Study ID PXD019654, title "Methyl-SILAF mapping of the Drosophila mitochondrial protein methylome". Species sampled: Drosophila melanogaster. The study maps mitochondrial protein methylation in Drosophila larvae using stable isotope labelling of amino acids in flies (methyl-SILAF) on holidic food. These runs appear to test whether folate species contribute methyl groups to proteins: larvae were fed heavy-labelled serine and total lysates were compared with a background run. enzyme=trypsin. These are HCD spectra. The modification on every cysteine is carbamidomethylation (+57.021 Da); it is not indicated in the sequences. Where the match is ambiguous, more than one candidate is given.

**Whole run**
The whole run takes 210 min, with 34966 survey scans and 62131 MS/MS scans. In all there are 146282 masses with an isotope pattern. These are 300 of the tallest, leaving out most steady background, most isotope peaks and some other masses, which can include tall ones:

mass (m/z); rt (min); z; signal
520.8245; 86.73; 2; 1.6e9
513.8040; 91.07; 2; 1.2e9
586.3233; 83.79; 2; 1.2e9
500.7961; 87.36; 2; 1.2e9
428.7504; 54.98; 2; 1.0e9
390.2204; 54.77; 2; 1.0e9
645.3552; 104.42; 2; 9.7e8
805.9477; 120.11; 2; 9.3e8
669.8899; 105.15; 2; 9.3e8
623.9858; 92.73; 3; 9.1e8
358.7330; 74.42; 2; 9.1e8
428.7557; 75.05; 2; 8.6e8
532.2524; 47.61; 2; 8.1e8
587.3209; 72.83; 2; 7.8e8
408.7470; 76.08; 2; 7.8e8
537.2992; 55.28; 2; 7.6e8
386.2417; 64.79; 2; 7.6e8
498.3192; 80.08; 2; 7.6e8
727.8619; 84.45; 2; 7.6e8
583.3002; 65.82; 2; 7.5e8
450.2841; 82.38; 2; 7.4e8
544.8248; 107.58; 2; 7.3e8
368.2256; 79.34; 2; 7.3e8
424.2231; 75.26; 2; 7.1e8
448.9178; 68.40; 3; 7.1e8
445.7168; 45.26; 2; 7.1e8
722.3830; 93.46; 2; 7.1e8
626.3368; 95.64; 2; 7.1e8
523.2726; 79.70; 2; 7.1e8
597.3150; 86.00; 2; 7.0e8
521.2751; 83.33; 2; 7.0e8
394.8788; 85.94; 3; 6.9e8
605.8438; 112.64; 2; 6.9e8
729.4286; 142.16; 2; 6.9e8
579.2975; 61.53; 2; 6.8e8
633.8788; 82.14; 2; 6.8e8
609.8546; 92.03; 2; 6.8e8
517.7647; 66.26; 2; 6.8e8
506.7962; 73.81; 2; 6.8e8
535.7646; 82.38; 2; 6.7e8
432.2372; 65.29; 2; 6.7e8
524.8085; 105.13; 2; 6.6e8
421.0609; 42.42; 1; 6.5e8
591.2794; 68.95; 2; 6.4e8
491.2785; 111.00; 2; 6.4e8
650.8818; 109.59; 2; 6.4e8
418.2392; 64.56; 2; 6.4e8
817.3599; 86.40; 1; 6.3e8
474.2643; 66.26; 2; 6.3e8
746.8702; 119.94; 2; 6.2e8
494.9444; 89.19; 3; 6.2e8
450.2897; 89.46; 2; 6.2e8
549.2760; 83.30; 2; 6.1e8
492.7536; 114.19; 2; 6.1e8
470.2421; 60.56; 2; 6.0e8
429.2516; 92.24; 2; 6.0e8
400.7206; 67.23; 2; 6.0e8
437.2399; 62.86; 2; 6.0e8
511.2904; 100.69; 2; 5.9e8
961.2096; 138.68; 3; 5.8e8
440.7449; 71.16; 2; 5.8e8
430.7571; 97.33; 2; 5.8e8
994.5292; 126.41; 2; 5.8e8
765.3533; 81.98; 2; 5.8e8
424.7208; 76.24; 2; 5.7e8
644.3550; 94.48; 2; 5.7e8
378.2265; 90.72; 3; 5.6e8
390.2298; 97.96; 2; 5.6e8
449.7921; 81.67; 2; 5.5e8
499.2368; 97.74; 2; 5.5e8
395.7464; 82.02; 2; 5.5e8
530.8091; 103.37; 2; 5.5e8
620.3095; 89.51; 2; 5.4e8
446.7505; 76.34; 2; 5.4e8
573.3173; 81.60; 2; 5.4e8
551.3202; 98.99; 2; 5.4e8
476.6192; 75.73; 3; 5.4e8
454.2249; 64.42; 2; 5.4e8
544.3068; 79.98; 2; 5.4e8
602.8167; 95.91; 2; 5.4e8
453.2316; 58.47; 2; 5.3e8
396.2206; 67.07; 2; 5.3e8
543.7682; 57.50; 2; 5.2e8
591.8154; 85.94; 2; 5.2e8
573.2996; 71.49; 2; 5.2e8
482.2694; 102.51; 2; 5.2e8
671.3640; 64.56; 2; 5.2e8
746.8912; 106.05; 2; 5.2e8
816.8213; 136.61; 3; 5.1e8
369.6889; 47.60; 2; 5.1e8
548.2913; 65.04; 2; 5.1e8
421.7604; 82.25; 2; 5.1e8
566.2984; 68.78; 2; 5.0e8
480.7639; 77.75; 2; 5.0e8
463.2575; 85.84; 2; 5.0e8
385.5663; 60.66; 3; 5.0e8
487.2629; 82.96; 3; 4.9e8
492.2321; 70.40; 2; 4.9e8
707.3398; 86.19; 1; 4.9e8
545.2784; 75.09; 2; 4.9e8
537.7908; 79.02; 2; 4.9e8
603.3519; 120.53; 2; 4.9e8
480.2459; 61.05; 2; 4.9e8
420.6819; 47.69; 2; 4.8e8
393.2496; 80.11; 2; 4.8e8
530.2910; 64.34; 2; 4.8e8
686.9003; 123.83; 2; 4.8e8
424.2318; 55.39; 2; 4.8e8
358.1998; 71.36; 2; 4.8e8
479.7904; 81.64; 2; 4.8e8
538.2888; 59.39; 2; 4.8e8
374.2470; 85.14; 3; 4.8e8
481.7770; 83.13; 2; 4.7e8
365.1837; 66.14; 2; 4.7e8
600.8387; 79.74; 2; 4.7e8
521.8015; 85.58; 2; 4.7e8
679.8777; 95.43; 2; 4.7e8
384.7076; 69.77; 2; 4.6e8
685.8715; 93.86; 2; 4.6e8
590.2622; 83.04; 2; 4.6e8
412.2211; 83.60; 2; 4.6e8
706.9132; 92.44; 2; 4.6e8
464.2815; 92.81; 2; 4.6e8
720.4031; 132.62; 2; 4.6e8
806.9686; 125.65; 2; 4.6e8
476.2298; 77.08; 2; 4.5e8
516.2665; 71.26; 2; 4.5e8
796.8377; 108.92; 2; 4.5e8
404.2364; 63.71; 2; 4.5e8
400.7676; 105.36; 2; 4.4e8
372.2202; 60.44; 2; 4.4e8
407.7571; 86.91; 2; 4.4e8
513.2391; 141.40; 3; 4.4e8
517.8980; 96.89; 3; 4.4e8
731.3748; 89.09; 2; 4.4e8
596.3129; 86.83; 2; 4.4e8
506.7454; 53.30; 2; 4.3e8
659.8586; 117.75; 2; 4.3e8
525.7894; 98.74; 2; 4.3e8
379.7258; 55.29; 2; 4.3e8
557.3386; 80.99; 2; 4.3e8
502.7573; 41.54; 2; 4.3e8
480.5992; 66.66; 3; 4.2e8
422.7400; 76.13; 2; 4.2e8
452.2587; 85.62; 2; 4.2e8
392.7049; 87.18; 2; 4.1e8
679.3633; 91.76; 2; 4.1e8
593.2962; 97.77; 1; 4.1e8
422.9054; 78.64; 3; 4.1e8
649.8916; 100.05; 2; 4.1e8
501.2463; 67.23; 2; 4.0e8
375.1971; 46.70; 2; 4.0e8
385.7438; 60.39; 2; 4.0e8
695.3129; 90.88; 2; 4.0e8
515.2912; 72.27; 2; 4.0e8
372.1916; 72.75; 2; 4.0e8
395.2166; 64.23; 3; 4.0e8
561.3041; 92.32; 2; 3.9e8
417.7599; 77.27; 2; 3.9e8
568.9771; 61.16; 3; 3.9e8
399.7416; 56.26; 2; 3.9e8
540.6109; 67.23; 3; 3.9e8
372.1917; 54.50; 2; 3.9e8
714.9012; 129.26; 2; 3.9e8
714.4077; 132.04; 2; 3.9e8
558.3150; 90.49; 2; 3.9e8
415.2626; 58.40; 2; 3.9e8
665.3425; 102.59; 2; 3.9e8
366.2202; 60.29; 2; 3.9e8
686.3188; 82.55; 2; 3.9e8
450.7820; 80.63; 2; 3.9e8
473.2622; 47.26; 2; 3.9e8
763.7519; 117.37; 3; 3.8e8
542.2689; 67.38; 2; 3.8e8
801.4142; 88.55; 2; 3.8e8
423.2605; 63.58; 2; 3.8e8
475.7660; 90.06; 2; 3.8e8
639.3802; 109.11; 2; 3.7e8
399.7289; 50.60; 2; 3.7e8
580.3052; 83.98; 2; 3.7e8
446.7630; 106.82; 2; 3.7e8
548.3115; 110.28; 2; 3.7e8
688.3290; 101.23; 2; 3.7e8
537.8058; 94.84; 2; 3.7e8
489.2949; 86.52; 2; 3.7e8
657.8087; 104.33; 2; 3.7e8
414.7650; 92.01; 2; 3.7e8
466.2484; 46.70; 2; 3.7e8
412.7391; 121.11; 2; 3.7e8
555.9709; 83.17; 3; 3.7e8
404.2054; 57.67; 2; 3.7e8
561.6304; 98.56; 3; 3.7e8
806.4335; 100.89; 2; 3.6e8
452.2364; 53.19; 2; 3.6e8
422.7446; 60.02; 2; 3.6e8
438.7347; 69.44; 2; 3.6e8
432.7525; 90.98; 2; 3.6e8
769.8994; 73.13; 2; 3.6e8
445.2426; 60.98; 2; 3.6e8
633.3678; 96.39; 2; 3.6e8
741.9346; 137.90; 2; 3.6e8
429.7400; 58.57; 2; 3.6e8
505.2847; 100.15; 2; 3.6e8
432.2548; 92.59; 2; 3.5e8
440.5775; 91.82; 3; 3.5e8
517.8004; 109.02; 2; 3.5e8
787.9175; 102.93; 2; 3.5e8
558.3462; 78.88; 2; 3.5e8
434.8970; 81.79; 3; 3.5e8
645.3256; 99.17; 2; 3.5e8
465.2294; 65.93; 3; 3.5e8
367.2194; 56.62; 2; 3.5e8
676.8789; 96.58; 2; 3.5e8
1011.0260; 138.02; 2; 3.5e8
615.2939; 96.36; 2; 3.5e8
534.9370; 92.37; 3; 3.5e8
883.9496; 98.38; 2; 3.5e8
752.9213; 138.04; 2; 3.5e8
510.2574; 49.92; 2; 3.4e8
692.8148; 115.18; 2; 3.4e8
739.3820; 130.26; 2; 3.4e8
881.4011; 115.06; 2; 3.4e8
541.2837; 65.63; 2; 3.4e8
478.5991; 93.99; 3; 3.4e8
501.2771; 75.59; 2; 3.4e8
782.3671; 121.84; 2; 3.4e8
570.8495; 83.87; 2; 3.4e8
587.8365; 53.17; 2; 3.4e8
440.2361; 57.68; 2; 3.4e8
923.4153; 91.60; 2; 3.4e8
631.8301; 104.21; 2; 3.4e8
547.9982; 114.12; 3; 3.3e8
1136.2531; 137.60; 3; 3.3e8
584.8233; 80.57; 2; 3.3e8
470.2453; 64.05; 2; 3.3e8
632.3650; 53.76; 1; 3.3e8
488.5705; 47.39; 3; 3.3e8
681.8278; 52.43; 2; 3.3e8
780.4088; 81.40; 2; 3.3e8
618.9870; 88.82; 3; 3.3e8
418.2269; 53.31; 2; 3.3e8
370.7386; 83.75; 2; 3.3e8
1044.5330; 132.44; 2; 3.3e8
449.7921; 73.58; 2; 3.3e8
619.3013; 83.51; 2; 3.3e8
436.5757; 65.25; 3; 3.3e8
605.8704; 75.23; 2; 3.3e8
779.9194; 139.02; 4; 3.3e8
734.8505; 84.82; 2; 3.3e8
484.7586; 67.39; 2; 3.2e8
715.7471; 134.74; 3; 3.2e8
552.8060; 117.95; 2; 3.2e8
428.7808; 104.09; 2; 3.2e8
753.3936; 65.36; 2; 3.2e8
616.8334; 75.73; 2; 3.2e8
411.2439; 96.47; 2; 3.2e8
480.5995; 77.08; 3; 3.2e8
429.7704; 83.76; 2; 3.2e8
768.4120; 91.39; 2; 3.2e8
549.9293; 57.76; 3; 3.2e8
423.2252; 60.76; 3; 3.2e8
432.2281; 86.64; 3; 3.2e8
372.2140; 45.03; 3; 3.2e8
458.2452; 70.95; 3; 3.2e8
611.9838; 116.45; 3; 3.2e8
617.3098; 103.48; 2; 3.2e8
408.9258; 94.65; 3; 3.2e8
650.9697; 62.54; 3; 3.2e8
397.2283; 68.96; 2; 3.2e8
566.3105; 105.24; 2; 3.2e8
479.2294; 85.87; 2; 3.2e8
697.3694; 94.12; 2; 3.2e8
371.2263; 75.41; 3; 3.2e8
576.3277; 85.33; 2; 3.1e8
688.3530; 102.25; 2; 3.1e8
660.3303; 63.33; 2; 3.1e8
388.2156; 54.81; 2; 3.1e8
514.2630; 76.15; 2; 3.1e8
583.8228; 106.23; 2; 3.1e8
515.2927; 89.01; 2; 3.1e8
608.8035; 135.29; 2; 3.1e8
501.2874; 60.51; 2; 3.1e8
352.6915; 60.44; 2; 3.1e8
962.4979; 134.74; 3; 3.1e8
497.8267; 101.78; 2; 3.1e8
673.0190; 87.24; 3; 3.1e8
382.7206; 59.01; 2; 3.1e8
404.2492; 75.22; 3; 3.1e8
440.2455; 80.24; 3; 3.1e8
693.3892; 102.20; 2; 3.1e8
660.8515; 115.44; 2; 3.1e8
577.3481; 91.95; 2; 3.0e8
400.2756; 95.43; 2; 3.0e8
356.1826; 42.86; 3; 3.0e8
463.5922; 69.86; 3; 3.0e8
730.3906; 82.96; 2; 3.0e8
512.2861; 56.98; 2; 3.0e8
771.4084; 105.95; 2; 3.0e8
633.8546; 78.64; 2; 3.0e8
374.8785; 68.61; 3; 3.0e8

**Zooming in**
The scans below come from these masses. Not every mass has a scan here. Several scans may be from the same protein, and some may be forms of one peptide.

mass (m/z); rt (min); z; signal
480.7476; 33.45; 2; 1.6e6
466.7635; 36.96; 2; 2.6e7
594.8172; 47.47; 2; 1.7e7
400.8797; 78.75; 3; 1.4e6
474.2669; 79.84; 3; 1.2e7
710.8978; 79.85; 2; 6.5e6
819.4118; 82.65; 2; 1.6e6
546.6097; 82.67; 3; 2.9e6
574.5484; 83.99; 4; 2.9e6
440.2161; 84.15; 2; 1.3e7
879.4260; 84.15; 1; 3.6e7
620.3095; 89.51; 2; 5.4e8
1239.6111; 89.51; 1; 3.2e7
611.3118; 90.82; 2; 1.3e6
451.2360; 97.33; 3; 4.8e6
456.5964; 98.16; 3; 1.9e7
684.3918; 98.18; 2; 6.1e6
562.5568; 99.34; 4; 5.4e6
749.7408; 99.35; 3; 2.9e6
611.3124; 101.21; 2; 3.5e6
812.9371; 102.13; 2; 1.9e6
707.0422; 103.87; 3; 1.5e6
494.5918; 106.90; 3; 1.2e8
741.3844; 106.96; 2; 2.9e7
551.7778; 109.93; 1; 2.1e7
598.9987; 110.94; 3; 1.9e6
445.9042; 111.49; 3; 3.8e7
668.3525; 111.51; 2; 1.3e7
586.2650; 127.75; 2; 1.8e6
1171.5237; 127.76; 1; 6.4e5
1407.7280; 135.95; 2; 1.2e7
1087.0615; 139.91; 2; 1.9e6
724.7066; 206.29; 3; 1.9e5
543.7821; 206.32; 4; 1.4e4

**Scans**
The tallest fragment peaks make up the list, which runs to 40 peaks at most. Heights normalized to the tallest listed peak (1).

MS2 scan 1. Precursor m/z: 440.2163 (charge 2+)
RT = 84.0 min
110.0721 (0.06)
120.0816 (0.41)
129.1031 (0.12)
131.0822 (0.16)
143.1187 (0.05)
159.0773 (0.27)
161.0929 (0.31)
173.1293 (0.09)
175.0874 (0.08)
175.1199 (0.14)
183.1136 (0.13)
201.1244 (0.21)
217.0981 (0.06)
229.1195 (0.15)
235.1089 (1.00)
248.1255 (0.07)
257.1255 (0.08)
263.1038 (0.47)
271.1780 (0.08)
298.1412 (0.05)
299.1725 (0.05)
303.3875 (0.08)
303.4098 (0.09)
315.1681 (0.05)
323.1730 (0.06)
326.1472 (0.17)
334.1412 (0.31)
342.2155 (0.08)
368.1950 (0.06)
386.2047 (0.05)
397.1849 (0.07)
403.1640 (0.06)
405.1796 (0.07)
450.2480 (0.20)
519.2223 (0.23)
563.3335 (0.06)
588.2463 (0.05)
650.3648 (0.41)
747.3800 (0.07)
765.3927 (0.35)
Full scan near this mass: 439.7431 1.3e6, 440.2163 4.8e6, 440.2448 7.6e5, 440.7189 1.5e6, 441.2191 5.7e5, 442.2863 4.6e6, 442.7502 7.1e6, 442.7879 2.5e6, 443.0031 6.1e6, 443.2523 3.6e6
Proposed peptide: DFAAGGISAA
Certainty: 99%
Fragment ions: a2 235.1089, b2 263.1038, immonium F 120.0816, y2 161.0929, b3 334.1412, int. SA 159.0773, b6 519.2223, int. IS 201.1244, int. SA-CO 131.0822, int. IS-H2O 183.1136, int. IS-CO 173.1293, int. AAGG 257.1255, y3 248.1255, b4 405.1796, int. AGGI 299.1725, int. GGIS 315.1681

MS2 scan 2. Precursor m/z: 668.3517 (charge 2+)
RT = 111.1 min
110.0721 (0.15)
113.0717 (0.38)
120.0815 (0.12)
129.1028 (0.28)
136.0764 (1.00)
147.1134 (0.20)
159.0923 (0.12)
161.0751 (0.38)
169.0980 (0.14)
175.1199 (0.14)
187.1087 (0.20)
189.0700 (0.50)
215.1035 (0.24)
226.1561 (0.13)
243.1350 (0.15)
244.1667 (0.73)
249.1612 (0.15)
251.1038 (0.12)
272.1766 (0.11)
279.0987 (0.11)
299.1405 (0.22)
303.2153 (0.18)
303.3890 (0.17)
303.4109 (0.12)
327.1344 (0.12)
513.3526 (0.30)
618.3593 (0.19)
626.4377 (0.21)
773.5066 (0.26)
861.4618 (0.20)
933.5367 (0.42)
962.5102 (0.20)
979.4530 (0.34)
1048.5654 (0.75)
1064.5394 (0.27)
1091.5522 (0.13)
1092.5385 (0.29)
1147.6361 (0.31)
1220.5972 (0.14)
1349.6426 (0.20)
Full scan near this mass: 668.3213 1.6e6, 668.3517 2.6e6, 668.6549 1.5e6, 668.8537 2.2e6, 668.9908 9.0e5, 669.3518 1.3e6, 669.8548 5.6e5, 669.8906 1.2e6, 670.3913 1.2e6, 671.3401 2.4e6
Proposed peptide: GMVDCFIRIPK
Certainty: 99%
Fragment ions: y8 1048.5654, y2 244.1667, b2 189.0700, y7 933.5367, a2 161.0751, b8 979.4530, y9 1147.6361, y4 513.3526, b9 1092.5385, y1-H2O 129.1028, a9 1064.5394, y6 773.5066, y5 626.4377, y1 147.1134, y2-H2O 226.1561, immonium F 120.0815
Apparently also in the isolation window: VDYYLEEETGWSLDRK (3+), giving b2 215.1035, y2 303.2153, y5 618.3593, y7 861.4618, y8 962.5102, y9 1091.5522, y10 1220.5972, y11 1349.6426

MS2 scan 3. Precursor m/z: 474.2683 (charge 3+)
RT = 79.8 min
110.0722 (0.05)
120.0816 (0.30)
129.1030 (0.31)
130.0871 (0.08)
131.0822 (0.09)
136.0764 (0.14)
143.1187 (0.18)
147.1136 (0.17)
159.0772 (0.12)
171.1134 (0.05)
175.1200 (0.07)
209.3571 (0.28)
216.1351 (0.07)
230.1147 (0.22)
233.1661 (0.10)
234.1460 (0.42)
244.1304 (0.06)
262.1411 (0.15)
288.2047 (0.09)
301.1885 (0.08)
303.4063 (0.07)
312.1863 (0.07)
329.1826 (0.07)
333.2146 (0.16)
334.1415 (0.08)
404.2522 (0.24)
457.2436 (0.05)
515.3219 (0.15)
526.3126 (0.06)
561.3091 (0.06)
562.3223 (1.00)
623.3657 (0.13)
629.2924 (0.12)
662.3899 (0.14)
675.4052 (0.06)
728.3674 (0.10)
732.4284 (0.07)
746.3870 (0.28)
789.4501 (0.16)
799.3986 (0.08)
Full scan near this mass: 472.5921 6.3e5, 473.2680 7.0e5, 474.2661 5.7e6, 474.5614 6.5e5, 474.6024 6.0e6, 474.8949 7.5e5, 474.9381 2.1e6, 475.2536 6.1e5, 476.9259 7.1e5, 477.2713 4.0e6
Proposed peptide: VKDFAAGGISAAVSK
Certainty: 99%
Fragment ions: y6 562.3223, y2 234.1460, y1-H2O 129.1030, immonium F 120.0816, b8 746.3870, y4 404.2522, int. SAA 230.1147, int. GI-CO 143.1187, y1 147.1136, y9 789.4501, y3 333.2146, int. SA 159.0772, int. SA-CO 131.0822, int. DFA 334.1415, y1-NH3 130.0871, y8 732.4284, y2-H2O 216.1351, int. GISA 329.1826, b5 561.3091, int. KD 244.1304, y7 675.4052, int. GI 171.1134

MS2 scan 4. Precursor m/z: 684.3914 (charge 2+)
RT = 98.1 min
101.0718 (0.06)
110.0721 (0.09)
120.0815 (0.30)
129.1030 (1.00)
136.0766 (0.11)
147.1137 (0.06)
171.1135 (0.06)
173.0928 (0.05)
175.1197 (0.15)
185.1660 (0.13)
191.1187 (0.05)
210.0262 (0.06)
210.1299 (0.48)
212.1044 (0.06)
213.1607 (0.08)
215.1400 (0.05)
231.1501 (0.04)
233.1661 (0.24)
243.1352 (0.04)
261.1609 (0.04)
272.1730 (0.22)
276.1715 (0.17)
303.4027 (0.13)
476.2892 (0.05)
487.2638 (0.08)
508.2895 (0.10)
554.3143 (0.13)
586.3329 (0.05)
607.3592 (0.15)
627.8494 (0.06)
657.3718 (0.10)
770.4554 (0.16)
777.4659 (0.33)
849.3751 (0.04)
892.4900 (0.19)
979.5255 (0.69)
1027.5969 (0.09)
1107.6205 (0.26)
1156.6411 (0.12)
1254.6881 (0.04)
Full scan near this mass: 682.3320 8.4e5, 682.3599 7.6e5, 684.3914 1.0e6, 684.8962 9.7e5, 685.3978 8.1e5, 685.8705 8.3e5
Proposed peptide: IFKSDGIVGLYR
Certainty: 99%
Fragment ions: y9 979.5255, y7 777.4659, immonium F 120.0815, y10 1107.6205, a2 233.1661, y8 892.4900, int. FK 276.1715, y1 175.1197, y5 607.3592, y10++ 554.3143, int. IV-CO 185.1660, immonium Y 136.0766, y4 508.2895, int. IV 213.1607, y11++ 627.8494, int. GI 171.1135, b4 476.2892, b2 261.1609, y11 1254.6881

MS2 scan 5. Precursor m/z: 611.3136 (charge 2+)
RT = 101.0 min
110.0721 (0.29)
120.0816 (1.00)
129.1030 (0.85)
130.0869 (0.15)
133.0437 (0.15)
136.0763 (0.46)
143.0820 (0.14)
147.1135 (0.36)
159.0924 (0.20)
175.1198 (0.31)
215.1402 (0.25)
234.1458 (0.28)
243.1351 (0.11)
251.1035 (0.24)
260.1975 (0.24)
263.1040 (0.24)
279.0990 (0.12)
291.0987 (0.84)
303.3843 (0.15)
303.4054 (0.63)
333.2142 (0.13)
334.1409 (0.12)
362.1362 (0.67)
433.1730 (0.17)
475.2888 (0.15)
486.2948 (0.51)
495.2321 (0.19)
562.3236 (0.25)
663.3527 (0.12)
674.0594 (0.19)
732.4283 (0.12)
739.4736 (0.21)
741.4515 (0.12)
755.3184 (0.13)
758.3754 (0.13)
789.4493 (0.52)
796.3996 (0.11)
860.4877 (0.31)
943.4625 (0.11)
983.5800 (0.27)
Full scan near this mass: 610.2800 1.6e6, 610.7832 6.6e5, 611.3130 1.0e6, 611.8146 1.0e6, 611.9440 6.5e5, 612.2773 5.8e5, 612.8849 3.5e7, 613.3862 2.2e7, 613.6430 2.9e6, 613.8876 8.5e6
Against scan 3, the neutral mass is about 199.17 Da lighter. The peaks in common include scan 3's y1, y2, y3, y6, y8 and y9. Shifted by that mass: that scan's b5 to 362.1362 (b3 here).
Proposed peptide: [+27.9949]-DFAAGGISAAVSK
Certainty: 85%
Other possibilities: something unlisted (15%)
Fragment ions: immonium F 120.0816, y1-H2O 129.1030, b2 291.0987, b3 362.1362, y9 789.4493, y1 147.1135, y10 860.4877, y2 234.1458, y6 562.3236, a2 263.1040, b4 433.1730, y5 475.2888, y1-NH3 130.0869, int. AA 143.0820, y3 333.2142, y8 732.4283, a3 334.1409

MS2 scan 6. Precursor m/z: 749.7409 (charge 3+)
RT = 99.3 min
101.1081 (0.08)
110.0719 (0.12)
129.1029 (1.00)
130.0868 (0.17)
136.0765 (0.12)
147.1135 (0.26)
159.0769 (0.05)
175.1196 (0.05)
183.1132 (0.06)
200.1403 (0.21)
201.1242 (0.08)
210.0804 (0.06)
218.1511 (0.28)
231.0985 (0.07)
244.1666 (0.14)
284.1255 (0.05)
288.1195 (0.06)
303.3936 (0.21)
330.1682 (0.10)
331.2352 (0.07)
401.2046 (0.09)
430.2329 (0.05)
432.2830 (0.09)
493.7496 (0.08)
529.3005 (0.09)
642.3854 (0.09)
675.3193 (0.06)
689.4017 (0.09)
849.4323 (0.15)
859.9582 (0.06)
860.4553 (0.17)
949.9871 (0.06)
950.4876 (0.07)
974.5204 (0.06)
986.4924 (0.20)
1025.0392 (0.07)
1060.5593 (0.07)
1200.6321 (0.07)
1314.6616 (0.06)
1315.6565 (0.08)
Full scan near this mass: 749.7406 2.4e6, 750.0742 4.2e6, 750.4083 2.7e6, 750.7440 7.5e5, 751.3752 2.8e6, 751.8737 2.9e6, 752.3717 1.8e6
Proposed peptide: KATEVIYKNTLHCWATIAK
Certainty: 99%
Fragment ions: y1-H2O 129.1029, y2 218.1511, y1 147.1135, b2 200.1403, y8 986.4924, y1-NH3 130.0868, y7 849.4323, immonium Y 136.0765, immonium H 110.0719, int. TEV 330.1682, int. ATEV 401.2046, b5 529.3005, b6 642.3854, y4 432.2830, y6 689.4017, y2-NH3 201.1242, a1 101.1081, y8++ 493.7496, y11 M+1 1315.6565, int. TE 231.0985, b16-NH3++ 950.4876, y10 1200.6321, y3 331.2352, y14++ 859.9582, b2-NH3 183.1132, y11 1314.6616, b16-H2O++ 949.9871, b4 430.2329

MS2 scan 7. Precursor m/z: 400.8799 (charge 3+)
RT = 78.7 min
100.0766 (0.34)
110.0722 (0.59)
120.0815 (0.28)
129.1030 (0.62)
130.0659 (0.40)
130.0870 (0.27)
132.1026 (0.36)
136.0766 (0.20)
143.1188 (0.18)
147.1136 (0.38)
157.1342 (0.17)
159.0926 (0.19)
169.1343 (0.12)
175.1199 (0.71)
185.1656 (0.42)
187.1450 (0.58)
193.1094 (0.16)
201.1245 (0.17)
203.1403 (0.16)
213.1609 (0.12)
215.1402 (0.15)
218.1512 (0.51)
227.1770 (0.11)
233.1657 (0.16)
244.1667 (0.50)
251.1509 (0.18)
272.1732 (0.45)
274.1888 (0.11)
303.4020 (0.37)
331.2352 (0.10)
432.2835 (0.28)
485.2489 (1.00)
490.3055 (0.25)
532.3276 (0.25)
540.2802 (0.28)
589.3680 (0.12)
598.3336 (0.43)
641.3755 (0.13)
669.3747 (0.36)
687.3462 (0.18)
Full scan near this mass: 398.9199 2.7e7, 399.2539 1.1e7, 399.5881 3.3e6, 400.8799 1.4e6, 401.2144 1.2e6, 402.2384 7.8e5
Against scan 6, this peptide measures about 1046.58 Da lighter. Recurring here: that scan's y1, y2, y3 and y4.
Proposed peptide: TLHCWATIAK
Certainty: 99%
Fragment ions: y1-H2O 129.1030, immonium H 110.0722, a2 187.1450, y2 218.1512, y1 147.1136, y4 432.2835, y1-NH3 130.0870, immonium W 159.0926, y2-NH3 201.1245, b2 215.1402, y3 331.2352

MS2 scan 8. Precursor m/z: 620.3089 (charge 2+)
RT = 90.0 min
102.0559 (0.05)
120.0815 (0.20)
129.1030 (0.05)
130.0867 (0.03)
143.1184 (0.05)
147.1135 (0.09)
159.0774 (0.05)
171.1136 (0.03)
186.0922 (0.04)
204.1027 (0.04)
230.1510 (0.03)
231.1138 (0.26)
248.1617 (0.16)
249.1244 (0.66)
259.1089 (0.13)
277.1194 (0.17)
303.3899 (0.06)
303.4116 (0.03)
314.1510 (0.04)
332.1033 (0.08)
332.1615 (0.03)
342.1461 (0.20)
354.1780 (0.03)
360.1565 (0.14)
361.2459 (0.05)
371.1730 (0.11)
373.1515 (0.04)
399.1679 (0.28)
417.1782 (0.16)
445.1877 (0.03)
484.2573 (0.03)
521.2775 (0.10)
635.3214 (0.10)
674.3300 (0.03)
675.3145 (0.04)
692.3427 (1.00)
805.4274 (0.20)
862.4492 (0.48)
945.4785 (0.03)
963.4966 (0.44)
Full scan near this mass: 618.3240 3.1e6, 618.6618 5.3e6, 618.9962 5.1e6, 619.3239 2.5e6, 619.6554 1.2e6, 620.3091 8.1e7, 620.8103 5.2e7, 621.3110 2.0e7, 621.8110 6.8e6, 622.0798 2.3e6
Proposed peptide: EFTGLGNCLTK
Certainty: 99%
Fragment ions: y6 692.3427, a2 249.1244, y8 862.4492, y9 963.4966, y7 805.4274, immonium F 120.0815, b2 277.1194, b4-H2O 417.1782, y2 248.1617, b3-H2O 360.1565, b2-H2O 259.1089, y4 521.2775, y5 635.3214, y1 147.1135, int. GNC 332.1033, y3 361.2459, int. GL-CO 143.1184, int. TG 159.0774, a1 102.0559, y1-H2O 129.1030, y6-NH3 675.3145, y1-NH3 130.0867, y6-H2O 674.3300, int. GL 171.1136, int. LGNC 445.1877, y2-H2O 230.1510, y9-H2O 945.4785

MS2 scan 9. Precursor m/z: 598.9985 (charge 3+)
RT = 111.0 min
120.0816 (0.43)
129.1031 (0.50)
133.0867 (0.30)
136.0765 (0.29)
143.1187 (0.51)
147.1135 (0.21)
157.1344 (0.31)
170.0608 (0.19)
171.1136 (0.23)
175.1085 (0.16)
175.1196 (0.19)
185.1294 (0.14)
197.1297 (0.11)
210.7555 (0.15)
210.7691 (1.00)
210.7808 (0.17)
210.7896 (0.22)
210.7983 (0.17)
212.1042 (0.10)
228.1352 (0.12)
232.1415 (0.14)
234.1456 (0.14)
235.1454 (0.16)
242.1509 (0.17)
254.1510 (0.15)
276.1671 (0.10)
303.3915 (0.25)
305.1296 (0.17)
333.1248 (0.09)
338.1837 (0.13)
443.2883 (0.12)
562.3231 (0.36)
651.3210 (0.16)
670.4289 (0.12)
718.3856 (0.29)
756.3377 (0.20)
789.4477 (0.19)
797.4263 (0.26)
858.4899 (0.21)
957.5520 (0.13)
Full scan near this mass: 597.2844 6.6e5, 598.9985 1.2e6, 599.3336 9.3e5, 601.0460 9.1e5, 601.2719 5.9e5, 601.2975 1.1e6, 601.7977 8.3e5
Compared with scan 3, the neutral mass is about 374.19 Da heavier. The peaks in common include scan 3's y1, y2, y6 and y9.
Proposed peptide: AVGFVKDFAAGGISAAVSK
Certainty: 90%
Fragment ions: a2 143.1187, y1-H2O 129.1031, immonium F 120.0816, y6 562.3231, b2 171.1136, y1 147.1135, y9 789.4477, int. AAV 242.1509, y2 234.1456, b3 228.1352

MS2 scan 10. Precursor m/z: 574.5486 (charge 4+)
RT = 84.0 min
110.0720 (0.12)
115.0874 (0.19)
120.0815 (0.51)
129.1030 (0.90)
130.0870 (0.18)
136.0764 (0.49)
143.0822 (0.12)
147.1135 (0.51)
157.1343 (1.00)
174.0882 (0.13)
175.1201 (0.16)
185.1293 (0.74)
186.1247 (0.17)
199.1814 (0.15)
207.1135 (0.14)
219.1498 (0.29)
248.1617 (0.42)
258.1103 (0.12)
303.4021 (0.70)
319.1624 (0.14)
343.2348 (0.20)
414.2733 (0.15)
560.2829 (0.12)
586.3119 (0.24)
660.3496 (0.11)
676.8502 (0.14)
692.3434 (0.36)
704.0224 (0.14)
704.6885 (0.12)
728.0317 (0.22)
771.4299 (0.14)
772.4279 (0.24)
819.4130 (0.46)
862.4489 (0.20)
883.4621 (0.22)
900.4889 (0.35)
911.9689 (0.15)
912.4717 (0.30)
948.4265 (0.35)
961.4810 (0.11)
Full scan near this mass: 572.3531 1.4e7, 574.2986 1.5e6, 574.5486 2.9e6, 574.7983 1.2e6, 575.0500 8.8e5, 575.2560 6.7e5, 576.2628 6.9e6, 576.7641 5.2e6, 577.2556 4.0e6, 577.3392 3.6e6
Proposed peptide: LAADTGKGGQREFTGLGNCLTK isolated at M+1
Certainty: 90%
Fragment ions: a2 157.1343, y1-H2O 129.1030, b2 185.1293, y1 147.1135, immonium F 120.0815, y15++ 819.4130, y2 248.1617, y6 692.3434, y17++ M+1 912.4717, y16++ 883.4621, y8 862.4489, y3-H2O 343.2348, int. AA-CO 115.0874, y1-NH3 130.0870, int. GK 186.1247, y17++ 911.9689, y20+++ 704.0224, int. AA 143.0822, int. AAD 258.1103

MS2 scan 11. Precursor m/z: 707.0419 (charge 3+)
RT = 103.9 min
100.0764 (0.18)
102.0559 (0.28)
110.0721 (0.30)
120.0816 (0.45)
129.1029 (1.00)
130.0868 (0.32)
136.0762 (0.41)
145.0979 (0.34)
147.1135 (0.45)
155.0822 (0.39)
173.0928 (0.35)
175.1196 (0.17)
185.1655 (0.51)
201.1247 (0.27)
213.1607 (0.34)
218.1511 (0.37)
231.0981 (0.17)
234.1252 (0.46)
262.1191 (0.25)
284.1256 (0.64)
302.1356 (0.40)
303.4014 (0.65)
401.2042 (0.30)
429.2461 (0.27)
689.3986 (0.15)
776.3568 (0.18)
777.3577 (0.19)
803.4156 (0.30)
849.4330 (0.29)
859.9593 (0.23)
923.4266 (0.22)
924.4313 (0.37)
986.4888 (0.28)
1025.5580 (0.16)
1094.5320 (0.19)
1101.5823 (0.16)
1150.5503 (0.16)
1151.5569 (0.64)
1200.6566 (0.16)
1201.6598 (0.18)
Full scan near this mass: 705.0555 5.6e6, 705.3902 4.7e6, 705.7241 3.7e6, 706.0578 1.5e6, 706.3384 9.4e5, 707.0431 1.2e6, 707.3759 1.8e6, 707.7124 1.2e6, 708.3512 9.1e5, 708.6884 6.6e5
Compared with scan 6, this peptide measures about 128.10 Da lighter. Shared peaks include scan 6's y1, y2, y6, y7, y8 and y14++. Shifted by that mass: scan 6's b4 to 302.1356 (b3 here), b5 to 401.2042 (b4 here).
Proposed peptide: ATEVIYKNTLHCWATIAK
Certainty: 99%
Fragment ions: y1-H2O 129.1029, b3-H2O 284.1256, int. VI-CO 185.1655, y1 147.1135, immonium Y 136.0762, b3 302.1356, b2-H2O 155.0822, y2 218.1511, b2 173.0928, int. VI 213.1607, a2 145.0979, y1-NH3 130.0868, b4 401.2042, immonium H 110.0721, y13++ 803.4156, y7 849.4330, immonium E 102.0559, y8 986.4888, y2-NH3 201.1247, y14++ 859.9593, int. TE 231.0981, y6 689.3986

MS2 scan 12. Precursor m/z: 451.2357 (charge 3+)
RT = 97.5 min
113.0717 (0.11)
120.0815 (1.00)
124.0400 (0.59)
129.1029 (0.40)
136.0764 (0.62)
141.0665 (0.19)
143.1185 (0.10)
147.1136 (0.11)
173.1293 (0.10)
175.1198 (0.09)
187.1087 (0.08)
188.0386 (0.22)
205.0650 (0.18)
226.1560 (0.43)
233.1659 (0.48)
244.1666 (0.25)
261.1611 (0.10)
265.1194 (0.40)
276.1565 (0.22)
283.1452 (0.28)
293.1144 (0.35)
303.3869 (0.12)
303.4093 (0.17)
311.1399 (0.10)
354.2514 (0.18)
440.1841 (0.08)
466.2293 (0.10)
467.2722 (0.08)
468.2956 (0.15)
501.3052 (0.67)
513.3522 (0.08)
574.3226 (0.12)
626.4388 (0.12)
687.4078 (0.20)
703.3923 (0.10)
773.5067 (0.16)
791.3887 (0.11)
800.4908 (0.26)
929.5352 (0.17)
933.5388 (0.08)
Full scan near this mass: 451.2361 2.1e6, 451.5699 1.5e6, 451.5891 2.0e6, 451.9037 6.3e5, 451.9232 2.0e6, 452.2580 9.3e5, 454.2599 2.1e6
Compared with scan 2, this peptide measures about 16.00 Da heavier. Recurring here: scan 2's y1, y2, y4, y5, y6 and y7. Moved by the same mass: scan 2's b2 to 205.0650.
Proposed peptide: GM[+15.9949]VDCFIRIPK
Certainty: 99%
Fragment ions: immonium F 120.0815, y2-H2O 226.1560, y1-H2O 129.1029, y2 244.1666, b2-CH4SO 141.0665, b2 205.0650, y6 773.5067, y9++ 574.3226, y5 626.4388, y1 147.1136, y7 933.5388, y7++ 467.2722, y4 513.3522
Apparently also in the isolation window: LFYELSVPKKE (3+), giving b2 261.1611, y2 276.1565, y4 501.3052, y6 687.4078, y7 800.4908, y8 929.5352

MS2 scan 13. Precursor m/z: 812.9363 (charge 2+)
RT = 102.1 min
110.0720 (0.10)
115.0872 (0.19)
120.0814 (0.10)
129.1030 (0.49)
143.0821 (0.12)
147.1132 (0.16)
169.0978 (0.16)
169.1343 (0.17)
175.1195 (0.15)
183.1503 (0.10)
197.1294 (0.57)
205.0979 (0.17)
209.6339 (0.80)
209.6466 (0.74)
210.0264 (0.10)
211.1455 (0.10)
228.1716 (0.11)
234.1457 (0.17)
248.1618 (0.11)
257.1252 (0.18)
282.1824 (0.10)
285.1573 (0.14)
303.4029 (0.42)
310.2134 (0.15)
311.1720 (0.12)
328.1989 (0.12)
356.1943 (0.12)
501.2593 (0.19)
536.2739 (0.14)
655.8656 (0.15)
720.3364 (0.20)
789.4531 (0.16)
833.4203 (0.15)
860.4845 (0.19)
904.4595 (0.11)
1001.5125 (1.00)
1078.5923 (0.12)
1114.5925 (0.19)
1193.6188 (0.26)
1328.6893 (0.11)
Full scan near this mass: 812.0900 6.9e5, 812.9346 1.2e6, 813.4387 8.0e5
Against scan 9, the neutral mass is about 170.12 Da lighter. Recurring here: scan 9's y1, y2 and y9.
Proposed peptide: GFVKDFAAGGISAAVSK
Certainty: 90%
Fragment ions: y1-H2O 129.1030, y13 1193.6188, y10 860.4845, y2 234.1457, b2 205.0979, y1 147.1132, y9 789.4531, y12 1078.5923, immonium F 120.0814

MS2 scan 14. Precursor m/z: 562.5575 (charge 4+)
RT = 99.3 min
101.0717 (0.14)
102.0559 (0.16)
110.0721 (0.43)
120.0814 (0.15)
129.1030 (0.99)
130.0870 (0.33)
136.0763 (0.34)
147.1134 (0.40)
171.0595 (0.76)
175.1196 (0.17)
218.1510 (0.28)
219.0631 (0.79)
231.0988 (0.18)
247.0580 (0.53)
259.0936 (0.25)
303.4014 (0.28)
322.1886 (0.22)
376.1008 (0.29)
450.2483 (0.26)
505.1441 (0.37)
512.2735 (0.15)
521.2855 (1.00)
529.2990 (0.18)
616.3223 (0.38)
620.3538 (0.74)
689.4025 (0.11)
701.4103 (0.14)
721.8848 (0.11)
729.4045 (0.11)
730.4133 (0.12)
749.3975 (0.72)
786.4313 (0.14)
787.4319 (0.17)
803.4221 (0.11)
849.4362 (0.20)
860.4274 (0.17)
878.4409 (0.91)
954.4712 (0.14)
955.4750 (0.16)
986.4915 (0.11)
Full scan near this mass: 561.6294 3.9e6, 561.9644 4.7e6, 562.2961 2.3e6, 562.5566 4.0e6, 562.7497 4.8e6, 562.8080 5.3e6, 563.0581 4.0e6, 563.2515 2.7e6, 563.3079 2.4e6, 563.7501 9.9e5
Same neutral mass as scan 6, in a different charge state and at about the same time. Shared peaks include scan 6's b5, y1, y2, y6, y7 and y8.
Proposed peptide: KATEVIYKNTLHCWATIAK
Certainty: 90%
Fragment ions: y1-H2O 129.1030, immonium H 110.0721, y1 147.1134, immonium Y 136.0763, y1-NH3 130.0870, y2 218.1510, y7 849.4362, b5 529.2990, b7-H2O 787.4319, immonium E 102.0559, b5-NH3 512.2735, y6 689.4025, y13++ 803.4221, y12++ 721.8848, y8 986.4915
Apparently also in the isolation window: AARPYGIGAQQFFEK (3+), giving b6 616.3223, b7 729.4045, b8 786.4313, y8 954.4712

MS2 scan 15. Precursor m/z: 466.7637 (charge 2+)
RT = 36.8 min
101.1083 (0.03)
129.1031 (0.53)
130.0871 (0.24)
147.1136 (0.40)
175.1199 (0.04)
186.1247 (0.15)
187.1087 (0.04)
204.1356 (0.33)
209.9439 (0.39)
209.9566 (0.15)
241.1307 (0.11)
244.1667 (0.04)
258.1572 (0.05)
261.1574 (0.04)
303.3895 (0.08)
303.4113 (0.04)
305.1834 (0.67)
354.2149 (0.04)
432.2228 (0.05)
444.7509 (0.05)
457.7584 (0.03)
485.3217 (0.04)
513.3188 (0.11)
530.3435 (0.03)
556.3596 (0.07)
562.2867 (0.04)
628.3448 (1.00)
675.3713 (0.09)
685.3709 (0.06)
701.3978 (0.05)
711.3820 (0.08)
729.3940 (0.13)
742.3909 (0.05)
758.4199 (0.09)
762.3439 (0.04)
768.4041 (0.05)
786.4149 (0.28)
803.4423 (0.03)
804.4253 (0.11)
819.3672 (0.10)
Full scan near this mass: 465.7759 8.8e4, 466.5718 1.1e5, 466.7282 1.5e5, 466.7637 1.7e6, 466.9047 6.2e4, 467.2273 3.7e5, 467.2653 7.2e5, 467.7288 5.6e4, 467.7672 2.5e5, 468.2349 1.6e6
Proposed peptide: TRLAADTGK
Certainty: 99%
Fragment ions: b6 628.3448, y3 305.1834, y1-H2O 129.1031, y1 147.1136, y2 204.1356, b8 786.4149, y1-NH3 130.0871, y2-H2O 186.1247, b7 729.3940, b2-NH3 241.1307, b5 513.3188, y7 675.3713, a8 758.4199, b7-H2O 711.3820, b2 258.1572, b8-H2O 768.4041, a7 701.3978, b3-NH3 354.2149, y2-NH3 187.1087, y6 562.2867, a5 485.3217, prec-H2O++ 457.7584, immonium K 101.1083

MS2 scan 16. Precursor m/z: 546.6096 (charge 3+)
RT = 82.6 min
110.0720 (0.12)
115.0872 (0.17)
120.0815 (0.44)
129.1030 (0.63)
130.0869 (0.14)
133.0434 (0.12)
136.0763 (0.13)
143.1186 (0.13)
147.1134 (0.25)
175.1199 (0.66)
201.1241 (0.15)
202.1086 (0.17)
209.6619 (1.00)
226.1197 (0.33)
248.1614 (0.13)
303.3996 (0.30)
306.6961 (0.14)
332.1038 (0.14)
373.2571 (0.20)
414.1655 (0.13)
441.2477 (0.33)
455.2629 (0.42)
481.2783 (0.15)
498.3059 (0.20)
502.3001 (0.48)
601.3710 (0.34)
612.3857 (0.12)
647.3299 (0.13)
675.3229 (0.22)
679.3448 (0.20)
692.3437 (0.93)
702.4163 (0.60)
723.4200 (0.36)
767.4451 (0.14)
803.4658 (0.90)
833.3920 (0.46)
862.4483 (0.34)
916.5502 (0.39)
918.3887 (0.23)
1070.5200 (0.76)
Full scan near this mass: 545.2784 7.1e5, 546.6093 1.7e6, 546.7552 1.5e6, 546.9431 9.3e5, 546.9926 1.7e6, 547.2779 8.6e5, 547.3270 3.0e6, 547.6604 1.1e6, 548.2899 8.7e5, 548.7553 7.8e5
Compared with scan 8, this peptide measures about 398.20 Da heavier. The peaks in common include that scan's y1, y2, y6 and y8. Moved by the same mass: that scan's b2 to 675.3229 (b6 here).
Proposed peptide: GGQREFTGLGNCLTK
Certainty: 90%
Fragment ions: y6 692.3437, y1-H2O 129.1030, b8 833.3920, immonium F 120.0815, y8 862.4483, y1 147.1134, b6 675.3229, int. GNC 332.1038, y1-NH3 130.0869, a6 647.3299, y2 248.1614, immonium C(cam) 133.0434
Apparently also in the isolation window: LKAANPQITTVEVVR (3+), giving y1 175.1199, y3 373.2571, b5 498.3059, y4 502.3001, y5 601.3710, y6 702.4163, b7 723.4200, y7 803.4658, y8 916.5502

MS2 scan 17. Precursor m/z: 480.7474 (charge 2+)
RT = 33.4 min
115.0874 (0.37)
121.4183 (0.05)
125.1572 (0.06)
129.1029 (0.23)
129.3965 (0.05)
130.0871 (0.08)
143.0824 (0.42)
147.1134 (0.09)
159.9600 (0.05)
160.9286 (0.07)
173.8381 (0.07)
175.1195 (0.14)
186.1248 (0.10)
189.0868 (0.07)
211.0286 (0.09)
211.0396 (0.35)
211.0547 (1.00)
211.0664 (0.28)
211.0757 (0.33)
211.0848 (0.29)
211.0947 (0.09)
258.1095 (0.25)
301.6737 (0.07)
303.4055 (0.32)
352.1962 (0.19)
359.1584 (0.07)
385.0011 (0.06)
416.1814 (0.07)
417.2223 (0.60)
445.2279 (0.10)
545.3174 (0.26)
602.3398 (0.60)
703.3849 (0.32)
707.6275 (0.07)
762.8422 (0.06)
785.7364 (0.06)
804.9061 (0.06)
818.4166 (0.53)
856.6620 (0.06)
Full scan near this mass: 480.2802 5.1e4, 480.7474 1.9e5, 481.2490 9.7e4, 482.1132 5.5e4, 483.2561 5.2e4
Proposed peptide: AADTGKGGQR
Certainty: 99%
Fragment ions: y4 417.2223, y6 602.3398, y8 818.4166, b2 143.0824, a2 115.0874, y7 703.3849, y5 545.3174, b3 258.1095, y7++ 352.1962, y1 175.1195, y9++ 445.2279, int. GK 186.1248, b5 416.1814, y6++ 301.6737, b4 359.1584

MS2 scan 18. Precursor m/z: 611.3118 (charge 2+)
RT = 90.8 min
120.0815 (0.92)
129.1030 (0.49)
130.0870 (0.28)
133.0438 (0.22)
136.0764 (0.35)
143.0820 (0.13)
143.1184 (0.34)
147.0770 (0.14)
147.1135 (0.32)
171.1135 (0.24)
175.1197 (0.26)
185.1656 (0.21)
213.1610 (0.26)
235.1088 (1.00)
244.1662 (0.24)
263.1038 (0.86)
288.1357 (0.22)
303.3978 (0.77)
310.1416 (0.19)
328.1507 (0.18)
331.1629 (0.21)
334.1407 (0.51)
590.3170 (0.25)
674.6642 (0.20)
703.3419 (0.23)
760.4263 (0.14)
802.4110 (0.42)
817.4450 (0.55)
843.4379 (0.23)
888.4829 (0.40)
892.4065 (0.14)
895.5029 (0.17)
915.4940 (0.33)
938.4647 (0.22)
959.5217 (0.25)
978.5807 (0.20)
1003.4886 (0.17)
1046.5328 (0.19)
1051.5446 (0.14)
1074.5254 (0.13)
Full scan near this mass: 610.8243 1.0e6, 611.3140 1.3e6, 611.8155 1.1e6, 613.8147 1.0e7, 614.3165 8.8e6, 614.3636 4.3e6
Proposed peptide: DFAAGGISAAVS[+27.9949]K
Certainty: 45%
Other possibilities: DFAAGGIS[+27.9949]AAVSK (45%); something unlisted (10%)
Same sequence; the site is what is uncertain.
Fragment ions for the first candidate: a2 235.1088, immonium F 120.0815, b2 263.1038, y9 817.4450, b3 334.1407, y1-H2O 129.1030, y10 888.4829, int. GI-CO 143.1184, y1 147.1135, y1-NH3 130.0870, y11 959.5217, y6 590.3170, int. GI 171.1135, y8 760.4263, int. AA 143.0820

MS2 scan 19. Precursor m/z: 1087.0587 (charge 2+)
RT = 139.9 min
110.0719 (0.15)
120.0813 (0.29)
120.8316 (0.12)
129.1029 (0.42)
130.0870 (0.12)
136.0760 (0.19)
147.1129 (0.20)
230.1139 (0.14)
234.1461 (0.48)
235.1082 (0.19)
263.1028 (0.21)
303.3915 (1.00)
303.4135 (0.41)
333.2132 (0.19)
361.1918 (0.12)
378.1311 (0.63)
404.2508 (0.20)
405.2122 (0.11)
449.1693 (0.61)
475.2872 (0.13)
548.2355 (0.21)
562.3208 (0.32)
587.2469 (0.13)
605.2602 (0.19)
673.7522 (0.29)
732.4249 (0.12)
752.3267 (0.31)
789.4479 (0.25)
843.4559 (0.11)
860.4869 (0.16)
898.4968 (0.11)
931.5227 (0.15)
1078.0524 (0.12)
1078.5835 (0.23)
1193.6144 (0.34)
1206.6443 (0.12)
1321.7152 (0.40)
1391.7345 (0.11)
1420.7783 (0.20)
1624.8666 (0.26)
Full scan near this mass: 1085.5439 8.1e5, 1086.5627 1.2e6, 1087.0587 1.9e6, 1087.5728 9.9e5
Proposed peptide: DFDAVGFVKDFAAGGISAAVSK isolated at M+1
Certainty: 99%
Fragment ions: b3 378.1311, b4 449.1693, y2 234.1461, y1-H2O 129.1029, y14 1321.7152, y13 1193.6144, y6 562.3208, b7 752.3267, immonium F 120.0813, y17 1624.8666, y9 789.4479, y12 1078.5835, b2 263.1028, b5 548.2355, y4 404.2508, y1 147.1129, y15 1420.7783, a2 235.1082, y3 333.2132, b6 605.2602, y10 860.4869, y11 931.5227, int. SAA 230.1139, b6-H2O 587.2469, y5 475.2872, y8 732.4249, y1-NH3 130.0870, prec-NH3++ 1078.0524, y10-NH3 843.4559

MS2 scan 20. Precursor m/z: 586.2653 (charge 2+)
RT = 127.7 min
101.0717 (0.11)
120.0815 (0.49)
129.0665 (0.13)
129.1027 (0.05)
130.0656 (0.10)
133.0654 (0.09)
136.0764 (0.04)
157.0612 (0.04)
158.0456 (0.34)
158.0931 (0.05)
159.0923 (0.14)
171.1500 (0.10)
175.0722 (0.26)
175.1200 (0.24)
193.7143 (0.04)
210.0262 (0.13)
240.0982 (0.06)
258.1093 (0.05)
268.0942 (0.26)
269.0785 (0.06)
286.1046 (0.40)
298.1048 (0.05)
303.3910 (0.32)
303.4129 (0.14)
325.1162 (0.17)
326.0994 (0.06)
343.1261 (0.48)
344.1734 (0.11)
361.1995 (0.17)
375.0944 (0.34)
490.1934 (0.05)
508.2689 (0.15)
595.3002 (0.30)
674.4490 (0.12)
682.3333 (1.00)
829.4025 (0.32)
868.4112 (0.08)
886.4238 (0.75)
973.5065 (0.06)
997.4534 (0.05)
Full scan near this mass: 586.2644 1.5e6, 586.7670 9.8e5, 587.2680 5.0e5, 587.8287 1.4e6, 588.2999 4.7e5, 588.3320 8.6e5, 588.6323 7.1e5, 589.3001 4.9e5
Proposed peptide: [+27.9949]-EQGFSSFWR
Certainty: 90%
Fragment ions: y5 682.3333, y7 886.4238, immonium F 120.0815, b3 343.1261, b2 286.1046, b1 158.0456, y6 829.4025, y4 595.3002, b2-H2O 268.0942, int. SS 175.0722, y1 175.1200, y2 361.1995, b3-H2O 325.1162, y3 508.2689, immonium W 159.0923, immonium Q 101.0717, y2-NH3 344.1734, y7-H2O 868.4112, b3-NH3 326.0994, b2-NH3 269.0785, y8-NH3 997.4534, a2 258.1093, b4 490.1934, y1-NH3 158.0931, int. SS-H2O 157.0612

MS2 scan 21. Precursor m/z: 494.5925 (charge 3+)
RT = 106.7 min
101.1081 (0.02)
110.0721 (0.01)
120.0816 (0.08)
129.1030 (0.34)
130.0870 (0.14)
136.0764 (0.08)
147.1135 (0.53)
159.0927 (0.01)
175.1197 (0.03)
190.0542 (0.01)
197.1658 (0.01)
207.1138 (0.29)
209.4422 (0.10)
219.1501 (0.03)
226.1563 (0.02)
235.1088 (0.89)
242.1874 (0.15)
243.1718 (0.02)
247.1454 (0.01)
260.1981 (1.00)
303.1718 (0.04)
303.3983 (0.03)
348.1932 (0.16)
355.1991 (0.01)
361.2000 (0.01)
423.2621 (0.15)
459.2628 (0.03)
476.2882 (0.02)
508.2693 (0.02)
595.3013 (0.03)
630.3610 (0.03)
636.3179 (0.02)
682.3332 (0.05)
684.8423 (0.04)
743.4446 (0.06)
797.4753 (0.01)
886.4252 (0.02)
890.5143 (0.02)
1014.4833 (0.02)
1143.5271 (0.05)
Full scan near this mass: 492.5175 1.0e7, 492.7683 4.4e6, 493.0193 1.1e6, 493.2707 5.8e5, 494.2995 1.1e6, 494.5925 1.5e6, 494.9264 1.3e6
Compared with scan 20, this peptide measures about 310.24 Da heavier. Shared peaks include scan 20's y1, y2, y3, y4, y5 and y7.
Proposed peptide: IPKEQGFSSFWR
Certainty: 90%
Fragment ions: immonium F 120.0816, y5 682.3332, y9 1143.5271, y11++ 684.8423, y4 595.3013, y1 175.1197, y10++ 636.3179, y8 1014.4833, y7 886.4252, y3 508.2693, immonium K 101.1081, y2 361.2000, immonium W 159.0927

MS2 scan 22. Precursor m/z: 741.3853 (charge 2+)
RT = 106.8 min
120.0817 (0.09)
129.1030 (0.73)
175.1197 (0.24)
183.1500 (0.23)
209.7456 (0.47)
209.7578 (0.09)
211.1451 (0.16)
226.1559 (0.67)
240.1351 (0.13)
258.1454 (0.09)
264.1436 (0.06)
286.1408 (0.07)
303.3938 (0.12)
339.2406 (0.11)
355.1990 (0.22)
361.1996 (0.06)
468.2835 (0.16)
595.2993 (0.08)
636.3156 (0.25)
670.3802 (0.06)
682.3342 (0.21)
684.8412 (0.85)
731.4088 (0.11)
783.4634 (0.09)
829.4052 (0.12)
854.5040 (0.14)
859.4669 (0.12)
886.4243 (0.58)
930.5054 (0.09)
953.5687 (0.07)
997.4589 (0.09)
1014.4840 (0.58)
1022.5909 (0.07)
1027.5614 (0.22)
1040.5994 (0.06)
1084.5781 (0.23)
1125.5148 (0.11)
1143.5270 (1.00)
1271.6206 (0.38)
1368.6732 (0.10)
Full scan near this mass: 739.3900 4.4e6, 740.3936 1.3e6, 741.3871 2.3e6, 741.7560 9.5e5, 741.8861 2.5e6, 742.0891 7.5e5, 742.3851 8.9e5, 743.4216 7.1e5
Same neutral mass as scan 21, in a different charge state and at about the same time. The peaks in common include scan 21's y2, y4, y5, y7, y8, y9, y10++ and y11++.
Proposed peptide: IPKEQGFSSFWR
Certainty: 99%
Fragment ions: y9 1143.5270, y11++ 684.8412, int. PK 226.1559, y8 1014.4840, y7 886.4243, y10 1271.6206, y10++ 636.3156, y1 175.1197, a2 183.1500, int. PKE 355.1990, y5 682.3342, b4 468.2835, b2 211.1451, int. KE-H2O 240.1351, y6 829.4052, b3 339.2406, y9-H2O 1125.5148, y11 1368.6732, immonium F 120.0817, y8-NH3 997.4589, int. KE 258.1454, y4 595.2993, y2 361.1996

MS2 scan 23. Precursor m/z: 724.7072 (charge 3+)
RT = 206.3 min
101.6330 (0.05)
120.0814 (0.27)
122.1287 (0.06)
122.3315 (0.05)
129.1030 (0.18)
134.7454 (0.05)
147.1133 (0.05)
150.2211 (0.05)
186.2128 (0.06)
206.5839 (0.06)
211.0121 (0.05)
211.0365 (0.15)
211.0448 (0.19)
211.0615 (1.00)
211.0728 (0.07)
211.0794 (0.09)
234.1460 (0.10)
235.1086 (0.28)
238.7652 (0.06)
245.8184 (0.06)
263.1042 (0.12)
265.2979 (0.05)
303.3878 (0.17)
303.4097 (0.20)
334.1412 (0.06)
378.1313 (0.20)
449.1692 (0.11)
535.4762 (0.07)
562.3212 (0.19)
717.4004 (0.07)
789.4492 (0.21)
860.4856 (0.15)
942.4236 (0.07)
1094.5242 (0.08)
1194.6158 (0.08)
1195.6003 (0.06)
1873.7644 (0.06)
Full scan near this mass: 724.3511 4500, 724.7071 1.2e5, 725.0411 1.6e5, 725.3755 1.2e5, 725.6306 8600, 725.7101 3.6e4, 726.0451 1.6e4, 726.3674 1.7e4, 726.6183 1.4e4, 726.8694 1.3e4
Relative to scan 9, the neutral mass is about 377.13 Da heavier. Recurring here: scan 9's y1, y2, y6 and y9.
Proposed peptide: DFDAVGFVKDFAAGGISAAVSK
Certainty: 90%
Fragment ions: a2 235.1086, immonium F 120.0814, y9 789.4492, b3 378.1313, y6 562.3212, y1-H2O 129.1030, y10 860.4856, b2 263.1042, b4 449.1692, y2 234.1460, b10 1094.5242, int. FDA 334.1412, y1 147.1133

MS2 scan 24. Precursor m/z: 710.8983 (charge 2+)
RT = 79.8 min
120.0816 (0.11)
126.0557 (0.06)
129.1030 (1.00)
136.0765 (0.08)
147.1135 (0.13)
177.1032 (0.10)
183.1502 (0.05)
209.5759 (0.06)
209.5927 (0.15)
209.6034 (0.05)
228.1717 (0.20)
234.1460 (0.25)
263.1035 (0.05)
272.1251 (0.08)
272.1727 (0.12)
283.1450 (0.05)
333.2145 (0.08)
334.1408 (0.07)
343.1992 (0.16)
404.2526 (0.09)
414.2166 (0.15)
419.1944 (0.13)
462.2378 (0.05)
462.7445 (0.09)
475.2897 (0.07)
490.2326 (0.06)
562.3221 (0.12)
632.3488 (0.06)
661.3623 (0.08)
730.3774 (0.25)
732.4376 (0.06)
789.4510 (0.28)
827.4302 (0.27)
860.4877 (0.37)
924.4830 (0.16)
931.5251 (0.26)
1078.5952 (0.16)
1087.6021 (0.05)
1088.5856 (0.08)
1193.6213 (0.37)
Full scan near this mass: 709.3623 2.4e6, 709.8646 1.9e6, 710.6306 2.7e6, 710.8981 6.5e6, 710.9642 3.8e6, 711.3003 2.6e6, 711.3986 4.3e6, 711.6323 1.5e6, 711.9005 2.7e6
The same neutral mass as scan 3, at another charge and at about the same time. Recurring here: that scan's y1, y2, y3, y4, y6 and y9.
Proposed peptide: VKDFAAGGISAAVSK
Certainty: 99%
Fragment ions: y1-H2O 129.1030, y13 1193.6213, y10 860.4877, y9 789.4510, y11 931.5251, y2 234.1460, b2 228.1717, y12 1078.5952, b3 343.1992, y1 147.1135, y6 562.3221, immonium F 120.0816, y4 404.2526, y3 333.2145, y14++ 661.3623, b12 1088.5856, int. DFA 334.1408, y5 475.2897, b6 632.3488, int. KDFA 462.2378, int. DF 263.1035

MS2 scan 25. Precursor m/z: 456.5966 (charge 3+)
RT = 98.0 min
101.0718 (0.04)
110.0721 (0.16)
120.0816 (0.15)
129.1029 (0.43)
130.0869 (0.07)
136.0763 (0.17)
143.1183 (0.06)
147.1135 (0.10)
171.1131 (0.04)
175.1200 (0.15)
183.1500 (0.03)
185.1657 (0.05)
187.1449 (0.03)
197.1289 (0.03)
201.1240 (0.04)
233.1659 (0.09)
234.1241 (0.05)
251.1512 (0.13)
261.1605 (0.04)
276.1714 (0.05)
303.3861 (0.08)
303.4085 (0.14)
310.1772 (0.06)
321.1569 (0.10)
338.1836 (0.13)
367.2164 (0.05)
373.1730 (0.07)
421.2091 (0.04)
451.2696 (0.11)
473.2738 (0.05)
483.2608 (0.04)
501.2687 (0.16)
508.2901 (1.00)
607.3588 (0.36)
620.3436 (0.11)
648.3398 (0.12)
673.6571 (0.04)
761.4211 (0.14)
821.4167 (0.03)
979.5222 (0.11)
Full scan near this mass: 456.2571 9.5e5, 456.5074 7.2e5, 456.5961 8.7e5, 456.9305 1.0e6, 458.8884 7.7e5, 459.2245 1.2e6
Same neutral mass as scan 4, in a different charge state and at about the same time. The peaks in common include scan 4's b2, y1, y4, y5 and y9.
Proposed peptide: IFKSDGIVGLYR
Certainty: 99%
Fragment ions: y4 508.2901, y5 607.3588, immonium Y 136.0763, y1 175.1200, immonium F 120.0816, b7 761.4211, y2 338.1836, b6 648.3398, a6 620.3436, y9 979.5222, y3 451.2696, y2-NH3 321.1569, a2 233.1659, int. SDGI 373.1730, int. GI-CO 143.1183, int. FK 276.1714, int. GI 171.1131, b2 261.1605

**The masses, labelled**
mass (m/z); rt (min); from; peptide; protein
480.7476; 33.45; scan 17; AADTGKGGQR; sesB
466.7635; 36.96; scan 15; TRLAADTGK; sesB
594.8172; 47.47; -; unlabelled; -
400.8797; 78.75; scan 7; TLHCWATIAK; sesB
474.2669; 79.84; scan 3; VKDFAAGGISAAVSK; sesB
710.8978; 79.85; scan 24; VKDFAAGGISAAVSK; sesB
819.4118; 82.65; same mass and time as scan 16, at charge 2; GGQREFTGLGNCLTK; sesB
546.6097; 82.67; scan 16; GGQREFTGLGNCLTK; sesB
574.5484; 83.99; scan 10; LAADTGKGGQREFTGLGNCLTK isolated at M+1; sesB
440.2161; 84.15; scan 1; DFAAGGISAA; sesB
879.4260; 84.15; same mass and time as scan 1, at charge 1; DFAAGGISAA; sesB
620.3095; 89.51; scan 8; EFTGLGNCLTK; sesB
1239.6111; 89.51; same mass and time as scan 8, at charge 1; EFTGLGNCLTK; sesB
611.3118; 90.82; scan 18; DFAAGGISAAVS[+27.9949]K (site uncertain); sesB
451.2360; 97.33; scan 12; GM[+15.9949]VDCFIRIPK; sesB
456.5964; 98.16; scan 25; IFKSDGIVGLYR; sesB
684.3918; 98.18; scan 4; IFKSDGIVGLYR; sesB
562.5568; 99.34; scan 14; KATEVIYKNTLHCWATIAK; sesB
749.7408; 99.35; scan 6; KATEVIYKNTLHCWATIAK; sesB
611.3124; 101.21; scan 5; [+27.9949]-DFAAGGISAAVSK; sesB
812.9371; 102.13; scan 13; GFVKDFAAGGISAAVSK; sesB
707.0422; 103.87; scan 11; ATEVIYKNTLHCWATIAK; sesB
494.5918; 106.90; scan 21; IPKEQGFSSFWR; sesB
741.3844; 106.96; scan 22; IPKEQGFSSFWR; sesB
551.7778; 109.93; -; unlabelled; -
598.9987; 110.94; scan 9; AVGFVKDFAAGGISAAVSK; sesB
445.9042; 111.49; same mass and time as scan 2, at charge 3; GMVDCFIRIPK; sesB
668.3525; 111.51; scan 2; GMVDCFIRIPK; sesB
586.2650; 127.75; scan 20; [+27.9949]-EQGFSSFWR; sesB
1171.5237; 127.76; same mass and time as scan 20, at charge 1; [+27.9949]-EQGFSSFWR; sesB
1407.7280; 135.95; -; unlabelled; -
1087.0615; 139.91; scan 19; DFDAVGFVKDFAAGGISAAVSK isolated at M+1; sesB
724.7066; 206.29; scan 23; DFDAVGFVKDFAAGGISAAVSK; sesB
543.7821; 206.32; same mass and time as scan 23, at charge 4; DFDAVGFVKDFAAGGISAAVSK; sesB

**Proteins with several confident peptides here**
- Scans 1, 2, 3, 4, 5, 6, 7, 8, 9, 10, 11, 12, 13, 14, 15, 16, 17, 18, 19, 20, 21, 22, 23, 24 and 25: 18 peptides of ADP,ATP carrier protein (sesB, Q26365). These scans cover residues 17-38, 68-87, 154-189 and 259-277 of its 312 residues.